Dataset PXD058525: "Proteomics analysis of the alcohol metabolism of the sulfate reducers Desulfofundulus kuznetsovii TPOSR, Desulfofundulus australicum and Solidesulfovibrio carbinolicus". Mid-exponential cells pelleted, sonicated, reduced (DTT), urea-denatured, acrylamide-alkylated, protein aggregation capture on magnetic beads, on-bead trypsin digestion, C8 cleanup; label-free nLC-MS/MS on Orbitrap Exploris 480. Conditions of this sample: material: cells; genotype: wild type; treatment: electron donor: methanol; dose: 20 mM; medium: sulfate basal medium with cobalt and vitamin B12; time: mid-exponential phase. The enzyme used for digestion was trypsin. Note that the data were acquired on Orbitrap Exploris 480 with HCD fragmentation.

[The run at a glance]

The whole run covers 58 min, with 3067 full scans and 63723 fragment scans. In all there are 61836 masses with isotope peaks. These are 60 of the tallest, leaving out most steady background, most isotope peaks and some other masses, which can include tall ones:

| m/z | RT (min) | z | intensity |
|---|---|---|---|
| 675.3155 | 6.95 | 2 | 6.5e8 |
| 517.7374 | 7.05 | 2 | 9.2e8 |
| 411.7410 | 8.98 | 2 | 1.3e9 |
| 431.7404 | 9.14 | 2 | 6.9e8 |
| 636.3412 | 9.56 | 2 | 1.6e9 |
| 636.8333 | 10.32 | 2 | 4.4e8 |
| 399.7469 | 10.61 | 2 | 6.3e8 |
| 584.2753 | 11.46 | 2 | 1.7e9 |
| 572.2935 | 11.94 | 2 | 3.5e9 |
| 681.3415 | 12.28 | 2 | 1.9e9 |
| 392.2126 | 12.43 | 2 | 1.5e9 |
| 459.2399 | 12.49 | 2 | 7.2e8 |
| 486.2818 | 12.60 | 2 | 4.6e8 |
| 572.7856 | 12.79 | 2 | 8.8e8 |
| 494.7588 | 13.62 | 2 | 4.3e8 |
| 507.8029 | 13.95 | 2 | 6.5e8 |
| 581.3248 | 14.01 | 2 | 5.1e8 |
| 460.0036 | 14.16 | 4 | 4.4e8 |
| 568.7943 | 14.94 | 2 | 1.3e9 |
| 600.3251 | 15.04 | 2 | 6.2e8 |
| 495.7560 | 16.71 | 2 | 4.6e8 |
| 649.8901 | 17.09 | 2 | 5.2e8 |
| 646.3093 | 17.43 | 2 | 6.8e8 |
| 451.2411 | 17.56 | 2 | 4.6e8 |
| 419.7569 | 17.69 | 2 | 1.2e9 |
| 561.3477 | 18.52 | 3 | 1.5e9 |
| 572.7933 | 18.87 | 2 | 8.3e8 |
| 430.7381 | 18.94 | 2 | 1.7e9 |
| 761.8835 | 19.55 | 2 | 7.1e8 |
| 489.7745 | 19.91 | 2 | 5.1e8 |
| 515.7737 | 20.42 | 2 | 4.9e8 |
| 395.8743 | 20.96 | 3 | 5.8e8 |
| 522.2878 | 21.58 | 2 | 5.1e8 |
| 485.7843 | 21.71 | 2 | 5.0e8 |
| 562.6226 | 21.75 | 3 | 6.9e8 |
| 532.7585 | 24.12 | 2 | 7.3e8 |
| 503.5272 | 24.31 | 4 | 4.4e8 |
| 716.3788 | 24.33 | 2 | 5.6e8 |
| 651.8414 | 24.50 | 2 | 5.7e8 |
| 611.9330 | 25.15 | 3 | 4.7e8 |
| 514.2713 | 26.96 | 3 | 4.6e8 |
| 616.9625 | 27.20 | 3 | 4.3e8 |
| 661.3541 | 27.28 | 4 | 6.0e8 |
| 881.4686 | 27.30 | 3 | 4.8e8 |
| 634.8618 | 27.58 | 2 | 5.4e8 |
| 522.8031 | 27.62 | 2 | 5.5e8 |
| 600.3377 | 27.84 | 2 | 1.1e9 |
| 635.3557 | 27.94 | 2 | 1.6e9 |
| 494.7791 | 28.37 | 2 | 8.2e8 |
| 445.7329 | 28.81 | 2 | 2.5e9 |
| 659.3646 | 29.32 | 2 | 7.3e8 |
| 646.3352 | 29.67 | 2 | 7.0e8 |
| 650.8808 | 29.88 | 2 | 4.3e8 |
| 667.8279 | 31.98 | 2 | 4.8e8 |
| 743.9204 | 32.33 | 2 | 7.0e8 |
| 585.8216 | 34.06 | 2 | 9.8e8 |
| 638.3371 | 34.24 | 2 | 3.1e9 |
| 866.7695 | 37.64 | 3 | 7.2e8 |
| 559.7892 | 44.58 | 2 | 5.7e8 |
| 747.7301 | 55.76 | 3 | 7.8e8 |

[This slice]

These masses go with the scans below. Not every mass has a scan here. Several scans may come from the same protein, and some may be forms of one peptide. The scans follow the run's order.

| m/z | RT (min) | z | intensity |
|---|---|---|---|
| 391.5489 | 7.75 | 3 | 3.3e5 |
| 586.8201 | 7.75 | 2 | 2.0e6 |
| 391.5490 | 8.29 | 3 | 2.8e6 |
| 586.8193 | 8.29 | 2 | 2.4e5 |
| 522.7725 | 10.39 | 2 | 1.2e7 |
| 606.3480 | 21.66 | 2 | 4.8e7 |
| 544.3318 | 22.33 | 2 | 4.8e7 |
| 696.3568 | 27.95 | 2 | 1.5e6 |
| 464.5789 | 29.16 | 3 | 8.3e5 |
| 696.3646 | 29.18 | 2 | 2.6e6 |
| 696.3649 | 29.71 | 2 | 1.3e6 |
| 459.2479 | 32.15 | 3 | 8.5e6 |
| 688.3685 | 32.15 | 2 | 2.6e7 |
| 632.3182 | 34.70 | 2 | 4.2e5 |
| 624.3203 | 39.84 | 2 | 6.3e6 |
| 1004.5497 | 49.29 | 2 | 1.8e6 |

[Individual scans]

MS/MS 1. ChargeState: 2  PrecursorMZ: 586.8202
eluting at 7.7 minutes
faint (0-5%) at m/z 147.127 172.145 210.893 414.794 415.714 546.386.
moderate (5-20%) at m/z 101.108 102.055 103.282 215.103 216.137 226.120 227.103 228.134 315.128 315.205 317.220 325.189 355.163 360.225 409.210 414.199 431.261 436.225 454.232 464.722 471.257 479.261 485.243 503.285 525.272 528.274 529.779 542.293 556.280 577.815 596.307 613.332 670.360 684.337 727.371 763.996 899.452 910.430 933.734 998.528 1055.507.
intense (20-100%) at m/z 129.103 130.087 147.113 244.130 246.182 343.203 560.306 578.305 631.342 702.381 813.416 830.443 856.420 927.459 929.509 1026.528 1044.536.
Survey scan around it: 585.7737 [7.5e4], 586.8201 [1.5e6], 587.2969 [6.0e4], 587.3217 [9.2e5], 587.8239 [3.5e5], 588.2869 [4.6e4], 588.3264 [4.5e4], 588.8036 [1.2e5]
Proposed peptide: KDVQAAGGEAVK
Confidence: 99%
Protein: Heterodisulfide reductase subunit E (C3Y92_17690, A0A4P6HNY6, Solidesulfovibrio carbinolicus)
Fragment assignments: {"147.113": "y1", "246.182": "y2", "317.220": "y3", "503.285": "y5", "560.306": "y6", "631.342": "y7", "702.381": "y8", "830.443": "y9", "929.509": "y10", "1044.536": "y11", "244.130": "b2", "343.203": "b3", "471.257": "b4", "542.293": "b5", "613.332": "b6", "670.360": "b7", "727.371": "b8", "856.420": "b9", "927.459": "b10", "1026.528": "b11", "129.103": "y1-H2O", "130.087": "y1-NH3", "813.416": "y9-NH3", "226.120": "b2-H2O", "227.103": "b2-NH3", "325.189": "b3-H2O", "454.232": "b4-NH3", "525.272": "b5-NH3", "596.307": "b6-NH3", "910.430": "b10-NH3", "101.108": "a1", "216.137": "a2", "315.205": "a3", "998.528": "a11", "577.815": "precursor-H2O 2+", "578.305": "precursor-NH3 2+", "215.103": "internal-DV", "228.134": "internal-VQ", "414.199": "internal-DVQA", "102.055": "imm(E)"}

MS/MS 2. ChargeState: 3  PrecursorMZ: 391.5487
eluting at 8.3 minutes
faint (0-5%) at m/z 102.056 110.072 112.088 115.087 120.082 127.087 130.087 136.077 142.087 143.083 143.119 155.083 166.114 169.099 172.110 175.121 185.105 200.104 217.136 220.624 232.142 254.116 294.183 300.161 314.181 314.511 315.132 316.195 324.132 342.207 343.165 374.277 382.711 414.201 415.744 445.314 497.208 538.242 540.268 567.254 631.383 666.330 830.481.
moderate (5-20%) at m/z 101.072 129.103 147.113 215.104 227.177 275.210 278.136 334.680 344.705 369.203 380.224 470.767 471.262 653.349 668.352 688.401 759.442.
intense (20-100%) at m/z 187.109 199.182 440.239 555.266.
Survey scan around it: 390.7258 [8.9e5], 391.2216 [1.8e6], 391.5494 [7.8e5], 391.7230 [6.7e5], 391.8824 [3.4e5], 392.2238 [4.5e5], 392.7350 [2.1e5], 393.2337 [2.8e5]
Proposed peptide: DVQAAGGEAVKK
Confidence: 99%
Protein: Heterodisulfide reductase subunit E (C3Y92_17690, A0A4P6HNY6, Solidesulfovibrio carbinolicus)
Fragment assignments: {"147.113": "y1", "275.210": "y2", "374.277": "y3", "445.314": "y4", "631.383": "y6", "316.195": "y6 2+", "688.401": "y7", "344.705": "y7 2+", "759.442": "y8", "380.224": "y8 2+", "830.481": "y9", "415.744": "y9 2+", "215.104": "b2", "343.165": "b3", "414.201": "b4", "129.103": "y1-H2O", "130.087": "y1-NH3", "470.767": "y10-H2O 2+", "471.262": "y10-NH3 2+", "187.109": "a2", "200.104": "internal-AAG", "315.132": "internal-AGGE", "101.072": "imm(Q)", "102.056": "imm(E)"}
Probable second peptide in the scan: LIDAHGR (2+), giving y1 175.121, b2 227.177, y2 232.142, b3 342.207, y3 369.203, y4 440.239, y5 555.266, y6 668.352

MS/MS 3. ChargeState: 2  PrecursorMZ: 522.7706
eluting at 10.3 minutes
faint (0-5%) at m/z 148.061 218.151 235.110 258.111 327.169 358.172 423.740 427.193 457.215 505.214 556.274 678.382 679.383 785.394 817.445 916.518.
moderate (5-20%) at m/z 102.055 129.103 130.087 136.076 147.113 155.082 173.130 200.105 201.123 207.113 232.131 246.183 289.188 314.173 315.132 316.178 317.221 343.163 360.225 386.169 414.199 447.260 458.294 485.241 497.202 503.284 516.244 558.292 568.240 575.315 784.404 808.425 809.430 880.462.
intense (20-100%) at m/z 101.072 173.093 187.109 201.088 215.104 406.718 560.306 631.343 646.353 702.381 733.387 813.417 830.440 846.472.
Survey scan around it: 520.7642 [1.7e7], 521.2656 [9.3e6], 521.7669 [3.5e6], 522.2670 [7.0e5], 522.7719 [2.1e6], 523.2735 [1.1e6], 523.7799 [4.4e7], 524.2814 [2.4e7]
Compared with scan 2, the neutral mass is about 128.10 Da lighter. Recurring here: that scan's b2, b3, b4 and y1. Moved by the same mass: scan 2's y3 to 246.183 (y2 here), y4 to 317.221 (y3 here), y6 to 503.284 (y5 here), y7 to 560.306 (y6 here), y8 to 631.343 (y7 here).
Proposed peptide: DVQAAGGEAVK
Confidence: 99%
Protein: Heterodisulfide reductase subunit E (C3Y92_17690, A0A4P6HNY6, Solidesulfovibrio carbinolicus)
Fragment assignments: {"147.113": "y1", "246.183": "y2", "317.221": "y3", "503.284": "y5", "560.306": "y6", "631.343": "y7", "316.178": "y7 2+", "702.381": "y8", "830.440": "y9", "215.104": "b2", "343.163": "b3", "414.199": "b4", "485.241": "b5", "129.103": "y1-H2O", "130.087": "y1-NH3", "813.417": "y9-NH3", "406.718": "y9-H2O 2+", "187.109": "a2", "173.093": "internal-EA-CO", "200.105": "internal-QA", "201.088": "internal-EA", "258.111": "internal-GEA", "315.132": "internal-AGGE", "101.072": "imm(Q)", "102.055": "imm(E)"}

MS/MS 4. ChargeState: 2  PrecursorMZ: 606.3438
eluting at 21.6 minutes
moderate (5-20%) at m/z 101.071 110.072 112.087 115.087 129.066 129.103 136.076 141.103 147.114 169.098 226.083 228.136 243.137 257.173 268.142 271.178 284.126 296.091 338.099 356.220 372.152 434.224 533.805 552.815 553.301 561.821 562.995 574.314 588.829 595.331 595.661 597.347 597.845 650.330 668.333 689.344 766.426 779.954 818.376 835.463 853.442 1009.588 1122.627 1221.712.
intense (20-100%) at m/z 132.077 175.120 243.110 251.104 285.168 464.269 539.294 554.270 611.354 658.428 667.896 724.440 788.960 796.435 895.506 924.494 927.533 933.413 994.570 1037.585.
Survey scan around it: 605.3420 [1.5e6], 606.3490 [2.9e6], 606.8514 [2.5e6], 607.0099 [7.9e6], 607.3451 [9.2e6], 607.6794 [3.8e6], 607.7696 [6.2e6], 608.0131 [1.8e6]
Proposed peptide: GARPGDLVSAIR
Confidence: 90%
Protein: Heterodisulfide reductase subunit E (C3Y92_17690, A0A4P6HNY6, Solidesulfovibrio carbinolicus)
Fragment assignments: {"175.120": "y1", "658.428": "y6", "927.533": "y9", "464.269": "y9 2+", "129.066": "b2", "285.168": "b3", "554.270": "b6", "766.426": "b8", "924.494": "b10", "1037.585": "b11", "271.178": "y2-NH3", "533.805": "y10-NH3 2+", "268.142": "b3-NH3", "650.330": "b7-NH3", "101.071": "a2", "257.173": "a3", "1009.588": "a11", "597.347": "precursor-H2O 2+", "112.087": "imm(R-NH3)", "597.845": "precursor-H2O 2+ isotope"}
Probable second peptide in the scan: NQELLVQVVKEPTGHK (3+), giving y1 147.114, b2 243.110, b3 372.152, y5 539.294, y7 796.435, y8 895.506, y9 994.570, y10 1122.627

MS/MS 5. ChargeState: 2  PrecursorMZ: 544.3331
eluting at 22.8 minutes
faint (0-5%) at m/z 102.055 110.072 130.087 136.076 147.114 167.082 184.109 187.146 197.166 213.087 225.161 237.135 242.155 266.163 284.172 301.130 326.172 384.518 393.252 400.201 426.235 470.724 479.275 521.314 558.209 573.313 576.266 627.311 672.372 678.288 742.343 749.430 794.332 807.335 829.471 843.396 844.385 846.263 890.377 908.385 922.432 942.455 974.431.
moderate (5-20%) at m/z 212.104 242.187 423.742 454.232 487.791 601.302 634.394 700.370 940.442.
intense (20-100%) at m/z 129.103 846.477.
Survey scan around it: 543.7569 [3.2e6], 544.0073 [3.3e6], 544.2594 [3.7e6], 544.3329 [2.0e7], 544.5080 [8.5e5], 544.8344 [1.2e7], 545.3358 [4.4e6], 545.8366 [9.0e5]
Proposed peptide: IKPDLQFVK
Confidence: 99%
Protein: Heterodisulfide reductase subunit E (C3Y92_17690, A0A4P6HNY6, Solidesulfovibrio carbinolicus)
Fragment assignments: {"147.114": "y1", "393.252": "y3", "521.314": "y4", "634.394": "y5", "749.430": "y6", "846.477": "y7", "423.742": "y7 2+", "487.791": "y8 2+", "242.187": "b2", "129.103": "y1-H2O", "130.087": "y1-NH3", "479.275": "y8-NH3 2+", "225.161": "b2-NH3", "326.172": "internal-PDL", "454.232": "internal-PDLQ", "601.302": "internal-PDLQF", "700.370": "internal-PDLQFV"}
Probable second peptide in the scan: YHVYDETIPNPTDENVHK (4+), giving y2 284.172, b2 301.130, b3 400.201, b5 678.288, b6 807.335, b7 908.385

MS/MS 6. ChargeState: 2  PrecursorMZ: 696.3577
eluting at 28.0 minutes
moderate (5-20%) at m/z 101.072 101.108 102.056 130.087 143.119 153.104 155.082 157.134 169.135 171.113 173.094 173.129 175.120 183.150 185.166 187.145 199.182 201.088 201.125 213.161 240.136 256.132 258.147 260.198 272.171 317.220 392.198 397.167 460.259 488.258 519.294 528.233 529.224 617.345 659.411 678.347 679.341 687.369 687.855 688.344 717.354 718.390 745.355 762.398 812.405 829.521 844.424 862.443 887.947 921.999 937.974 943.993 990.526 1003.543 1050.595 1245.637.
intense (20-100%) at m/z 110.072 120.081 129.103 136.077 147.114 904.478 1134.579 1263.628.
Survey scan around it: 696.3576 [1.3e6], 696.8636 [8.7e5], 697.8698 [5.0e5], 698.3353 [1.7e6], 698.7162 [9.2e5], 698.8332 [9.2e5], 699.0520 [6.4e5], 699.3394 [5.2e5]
Proposed peptide: KEMVWAQW[Oxidation]GLK
Confidence: 90%
Protein: Heterodisulfide reductase subunit E (C3Y92_17690, A0A4P6HNY6, Solidesulfovibrio carbinolicus)
Fragment assignments: {"147.114": "y1", "260.198": "y2", "317.220": "y3", "519.294": "y4", "718.390": "y6", "904.478": "y7", "1003.543": "y8", "1134.579": "y9", "1263.628": "y10", "258.147": "b2", "488.258": "b4", "129.103": "y1-H2O", "130.087": "y1-NH3", "240.136": "b2-H2O", "101.108": "a1", "460.259": "a4", "687.855": "precursor-NH3 2+", "101.072": "imm(Q)", "102.056": "imm(E)"}

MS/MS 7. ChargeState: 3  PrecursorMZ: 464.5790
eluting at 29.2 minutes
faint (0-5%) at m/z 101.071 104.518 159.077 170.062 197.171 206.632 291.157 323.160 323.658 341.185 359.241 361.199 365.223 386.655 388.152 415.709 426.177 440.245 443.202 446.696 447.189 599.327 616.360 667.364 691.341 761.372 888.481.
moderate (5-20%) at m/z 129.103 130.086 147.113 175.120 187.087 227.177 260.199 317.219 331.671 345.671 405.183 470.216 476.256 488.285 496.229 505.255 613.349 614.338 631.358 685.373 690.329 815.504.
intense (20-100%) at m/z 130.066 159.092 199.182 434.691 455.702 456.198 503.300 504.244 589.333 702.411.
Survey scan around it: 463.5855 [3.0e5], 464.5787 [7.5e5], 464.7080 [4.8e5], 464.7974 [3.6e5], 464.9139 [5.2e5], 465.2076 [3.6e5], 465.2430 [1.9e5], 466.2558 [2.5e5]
The same neutral mass as scan 6, at another charge. A modification may sit on another residue here, which would move the fragments between the two sites. Shared peaks include that scan's y1, y2 and y3.
Proposed peptide: KEM[Oxidation]VWAQWGLK
Confidence: 99%
Protein: Heterodisulfide reductase subunit E (C3Y92_17690, A0A4P6HNY6, Solidesulfovibrio carbinolicus)
Fragment assignments: {"147.113": "y1", "260.199": "y2", "317.219": "y3", "503.300": "y4", "631.358": "y5", "888.481": "y7", "405.183": "b3", "504.244": "b4", "690.329": "b5", "345.671": "b5 2+", "761.372": "b6", "129.103": "y1-H2O", "130.086": "y1-NH3", "614.338": "y5-NH3", "685.373": "y6-NH3", "341.185": "b3-CH4SO", "388.152": "b3-NH3", "476.256": "a4", "101.071": "imm(Q)", "159.092": "imm(W)"}
Probable second peptide in the scan: LLITEALR (2+), giving y1 175.120, b2 227.177, y3 359.241, y4 488.285, y5 589.333, y7 815.504

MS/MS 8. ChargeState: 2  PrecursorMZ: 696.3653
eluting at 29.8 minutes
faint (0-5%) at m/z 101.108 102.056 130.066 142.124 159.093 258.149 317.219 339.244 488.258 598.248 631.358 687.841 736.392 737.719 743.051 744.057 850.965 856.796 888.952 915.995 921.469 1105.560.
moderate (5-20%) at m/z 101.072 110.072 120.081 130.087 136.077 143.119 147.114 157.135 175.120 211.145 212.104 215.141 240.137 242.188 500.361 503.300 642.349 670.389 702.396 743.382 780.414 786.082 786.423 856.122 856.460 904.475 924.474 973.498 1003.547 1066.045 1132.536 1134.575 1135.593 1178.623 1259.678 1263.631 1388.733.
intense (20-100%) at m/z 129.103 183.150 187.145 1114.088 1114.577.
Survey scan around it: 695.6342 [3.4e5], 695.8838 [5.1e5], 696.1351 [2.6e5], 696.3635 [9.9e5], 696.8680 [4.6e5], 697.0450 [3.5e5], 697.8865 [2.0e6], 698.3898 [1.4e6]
The same neutral mass as scan 7, in a different charge state. A modification may sit on another residue here, which would move the fragments between the two sites. Shared peaks include scan 7's y1, y3, y4 and y5.
Proposed peptide: KEMVW[Oxidation]AQWGLK
Confidence: 95%
Not ruled out: KEM[Oxidation]VWAQWGLK [5%]
The doubt is over which residue is modified.
Protein: Heterodisulfide reductase subunit E (C3Y92_17690, A0A4P6HNY6, Solidesulfovibrio carbinolicus)
Fragment assignments under the best match: {"147.114": "y1", "317.219": "y3", "503.300": "y4", "631.358": "y5", "702.396": "y6", "904.475": "y7", "1003.547": "y8", "1134.575": "y9", "1263.631": "y10", "258.149": "b2", "488.258": "b4", "1132.536": "b9", "129.103": "y1-H2O", "130.087": "y1-NH3", "242.188": "y2-H2O", "240.137": "b2-H2O", "101.108": "a1", "687.841": "precursor-NH3 2+", "101.072": "imm(Q)", "102.056": "imm(E)", "159.093": "imm(W)"}

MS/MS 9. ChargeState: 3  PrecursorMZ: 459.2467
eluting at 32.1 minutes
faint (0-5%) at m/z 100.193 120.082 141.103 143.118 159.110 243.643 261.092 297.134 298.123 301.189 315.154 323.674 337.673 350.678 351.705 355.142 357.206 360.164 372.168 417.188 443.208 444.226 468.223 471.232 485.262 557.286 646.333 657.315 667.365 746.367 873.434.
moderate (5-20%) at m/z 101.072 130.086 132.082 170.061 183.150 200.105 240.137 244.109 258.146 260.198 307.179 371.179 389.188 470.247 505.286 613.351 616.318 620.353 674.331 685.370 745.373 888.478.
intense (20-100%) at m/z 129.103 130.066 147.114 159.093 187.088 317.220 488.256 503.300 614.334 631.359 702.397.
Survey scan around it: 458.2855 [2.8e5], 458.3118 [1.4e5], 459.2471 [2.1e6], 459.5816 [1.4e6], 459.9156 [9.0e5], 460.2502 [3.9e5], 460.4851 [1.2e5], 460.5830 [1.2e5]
Compared with scan 6, the neutral mass is about 15.98 Da lighter. Shared peaks include scan 6's b2, b4, y1, y2 and y3. Shifted by that mass: scan 6's y4 to 503.300, y6 to 702.397, y7 to 888.478.
Proposed peptide: KEMVWAQWGLK
Confidence: 99%
Protein: Heterodisulfide reductase subunit E (C3Y92_17690, A0A4P6HNY6, Solidesulfovibrio carbinolicus)
Fragment assignments: {"147.114": "y1", "260.198": "y2", "317.220": "y3", "503.300": "y4", "631.359": "y5", "702.397": "y6", "351.705": "y6 2+", "888.478": "y7", "258.146": "b2", "389.188": "b3", "488.256": "b4", "674.331": "b5", "337.673": "b5 2+", "745.373": "b6", "873.434": "b7", "129.103": "y1-H2O", "130.086": "y1-NH3", "243.643": "y4-NH3 2+", "614.334": "y5-NH3", "685.370": "y6-NH3", "240.137": "b2-H2O", "371.179": "b3-H2O", "470.247": "b4-H2O", "471.232": "b4-NH3", "657.315": "b5-NH3", "200.105": "internal-AQ", "244.109": "internal-WG", "261.092": "internal-EM", "360.164": "internal-EMV", "372.168": "internal-QWG", "443.208": "internal-AQWG", "101.072": "imm(Q)", "159.093": "imm(W)"}

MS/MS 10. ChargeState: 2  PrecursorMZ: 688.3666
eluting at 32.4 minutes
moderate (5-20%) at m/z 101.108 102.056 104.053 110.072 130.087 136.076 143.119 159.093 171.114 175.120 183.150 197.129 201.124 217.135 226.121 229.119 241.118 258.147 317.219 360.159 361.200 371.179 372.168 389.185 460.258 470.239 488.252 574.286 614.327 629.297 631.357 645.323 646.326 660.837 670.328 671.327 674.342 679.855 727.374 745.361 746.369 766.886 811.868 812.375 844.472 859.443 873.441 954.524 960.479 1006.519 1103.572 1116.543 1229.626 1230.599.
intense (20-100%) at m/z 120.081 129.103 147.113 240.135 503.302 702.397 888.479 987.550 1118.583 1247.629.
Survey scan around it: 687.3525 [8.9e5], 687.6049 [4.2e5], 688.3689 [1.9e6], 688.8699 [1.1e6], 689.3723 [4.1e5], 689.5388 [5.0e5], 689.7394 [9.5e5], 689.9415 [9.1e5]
Same neutral mass as scan 9, at another charge and at about the same time. The peaks in common include that scan's b6, b7, y1, y3, y4, y5, y6 and y7.
Proposed peptide: KEMVWAQWGLK
Confidence: 99%
Protein: Heterodisulfide reductase subunit E (C3Y92_17690, A0A4P6HNY6, Solidesulfovibrio carbinolicus)
Fragment assignments: {"147.113": "y1", "317.219": "y3", "503.302": "y4", "631.357": "y5", "702.397": "y6", "888.479": "y7", "987.550": "y8", "1118.583": "y9", "1247.629": "y10", "258.147": "b2", "389.185": "b3", "488.252": "b4", "674.342": "b5", "745.361": "b6", "873.441": "b7", "1116.543": "b9", "1229.626": "b10", "129.103": "y1-H2O", "130.087": "y1-NH3", "614.327": "y5-NH3", "1230.599": "y10-NH3", "240.135": "b2-H2O", "241.118": "b2-NH3", "371.179": "b3-H2O", "372.168": "b3-NH3", "470.239": "b4-H2O", "727.374": "b6-H2O", "101.108": "a1", "460.258": "a4", "679.855": "precursor-NH3 2+", "143.119": "internal-GL-CO", "171.114": "internal-GL", "360.159": "internal-EMV", "102.056": "imm(E)", "104.053": "imm(M)", "159.093": "imm(W)"}

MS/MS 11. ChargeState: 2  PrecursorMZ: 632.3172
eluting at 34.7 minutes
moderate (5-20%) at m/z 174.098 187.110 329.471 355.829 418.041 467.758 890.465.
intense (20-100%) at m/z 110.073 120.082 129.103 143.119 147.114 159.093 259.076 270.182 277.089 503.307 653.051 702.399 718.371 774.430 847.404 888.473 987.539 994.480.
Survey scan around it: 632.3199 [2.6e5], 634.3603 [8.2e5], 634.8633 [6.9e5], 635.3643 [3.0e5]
Relative to scan 7, this peptide measures about 128.10 Da lighter. The peaks in common include scan 7's y1, y4 and y7. Shifted by that mass: that scan's b3 to 277.089 (b2 here).
Proposed peptide: EM[Oxidation]VWAQWGLK
Confidence: 99%
Protein: Heterodisulfide reductase subunit E (C3Y92_17690, A0A4P6HNY6, Solidesulfovibrio carbinolicus)
Fragment assignments: {"147.114": "y1", "503.307": "y4", "702.399": "y6", "888.473": "y7", "987.539": "y8", "277.089": "b2", "129.103": "y1-H2O", "259.076": "b2-H2O", "159.093": "imm(W)"}

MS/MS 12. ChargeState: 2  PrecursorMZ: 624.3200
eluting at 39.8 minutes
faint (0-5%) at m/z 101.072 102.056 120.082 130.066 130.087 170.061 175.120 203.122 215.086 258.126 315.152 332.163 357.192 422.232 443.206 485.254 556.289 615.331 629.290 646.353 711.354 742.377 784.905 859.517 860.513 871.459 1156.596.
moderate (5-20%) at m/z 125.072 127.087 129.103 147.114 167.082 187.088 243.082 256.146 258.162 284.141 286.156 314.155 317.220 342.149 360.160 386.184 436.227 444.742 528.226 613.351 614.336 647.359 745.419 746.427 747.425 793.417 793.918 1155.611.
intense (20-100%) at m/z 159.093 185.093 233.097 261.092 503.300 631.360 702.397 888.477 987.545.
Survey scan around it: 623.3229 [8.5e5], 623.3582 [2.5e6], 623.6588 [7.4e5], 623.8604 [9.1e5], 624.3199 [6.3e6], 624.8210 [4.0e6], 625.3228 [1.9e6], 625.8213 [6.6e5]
Compared with scan 11, this peptide measures about 15.99 Da lighter. Shared peaks include that scan's y1, y4, y6, y7 and y8. Moved by the same mass: that scan's b2 to 261.092.
Proposed peptide: EMVWAQWGLK
Confidence: 99%
Protein: Heterodisulfide reductase subunit E (C3Y92_17690, A0A4P6HNY6, Solidesulfovibrio carbinolicus)
Fragment assignments: {"147.114": "y1", "317.220": "y3", "503.300": "y4", "631.360": "y5", "702.397": "y6", "888.477": "y7", "444.742": "y7 2+", "987.545": "y8", "261.092": "b2", "360.160": "b3", "129.103": "y1-H2O", "130.087": "y1-NH3", "614.336": "y5-NH3", "871.459": "y7-NH3", "436.227": "y7-NH3 2+", "243.082": "b2-H2O", "342.149": "b3-H2O", "528.226": "b4-H2O", "102.056": "a1", "233.097": "a2", "332.163": "a3", "258.126": "internal-WA", "258.162": "internal-VW-CO", "286.156": "internal-VW", "357.192": "internal-VWA", "386.184": "internal-WAQ", "443.206": "internal-AQWG", "485.254": "internal-VWAQ", "101.072": "imm(Q)", "159.093": "imm(W)"}

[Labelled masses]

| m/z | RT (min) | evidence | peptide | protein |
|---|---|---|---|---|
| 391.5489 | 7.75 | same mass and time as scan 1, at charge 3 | KDVQAAGGEAVK | Heterodisulfide reductase subunit E (A0A4P6HNY6) |
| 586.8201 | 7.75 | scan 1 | KDVQAAGGEAVK | Heterodisulfide reductase subunit E (A0A4P6HNY6) |
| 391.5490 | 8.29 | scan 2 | DVQAAGGEAVKK | Heterodisulfide reductase subunit E (A0A4P6HNY6) |
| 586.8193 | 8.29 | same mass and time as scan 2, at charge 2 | DVQAAGGEAVKK | Heterodisulfide reductase subunit E (A0A4P6HNY6) |
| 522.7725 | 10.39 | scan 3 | DVQAAGGEAVK | Heterodisulfide reductase subunit E (A0A4P6HNY6) |
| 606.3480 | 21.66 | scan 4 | GARPGDLVSAIR | Heterodisulfide reductase subunit E (A0A4P6HNY6) |
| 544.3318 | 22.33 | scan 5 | IKPDLQFVK | Heterodisulfide reductase subunit E (A0A4P6HNY6) |
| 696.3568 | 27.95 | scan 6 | KEMVWAQW[Oxidation]GLK | Heterodisulfide reductase subunit E (A0A4P6HNY6) |
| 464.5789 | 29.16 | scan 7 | KEM[Oxidation]VWAQWGLK | Heterodisulfide reductase subunit E (A0A4P6HNY6) |
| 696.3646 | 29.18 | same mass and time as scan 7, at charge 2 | KEM[Oxidation]VWAQWGLK | Heterodisulfide reductase subunit E (A0A4P6HNY6) |
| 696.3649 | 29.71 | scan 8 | KEMVW[Oxidation]AQWGLK (site uncertain) | Heterodisulfide reductase subunit E (A0A4P6HNY6) |
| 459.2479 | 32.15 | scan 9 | KEMVWAQWGLK | Heterodisulfide reductase subunit E (A0A4P6HNY6) |
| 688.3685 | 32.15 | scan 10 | KEMVWAQWGLK | Heterodisulfide reductase subunit E (A0A4P6HNY6) |
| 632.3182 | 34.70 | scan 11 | EM[Oxidation]VWAQWGLK | Heterodisulfide reductase subunit E (A0A4P6HNY6) |
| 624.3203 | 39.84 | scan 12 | EMVWAQWGLK | Heterodisulfide reductase subunit E (A0A4P6HNY6) |
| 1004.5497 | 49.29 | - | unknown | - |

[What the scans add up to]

- Scans 1, 2, 3, 4, 5, 6, 7, 8, 9, 10, 11 and 12: 7 peptides of Heterodisulfide reductase subunit E (C3Y92_17690, A0A4P6HNY6, Solidesulfovibrio carbinolicus). These scans cover residues 7-27, 50-60 and 85-96 of its 399 residues.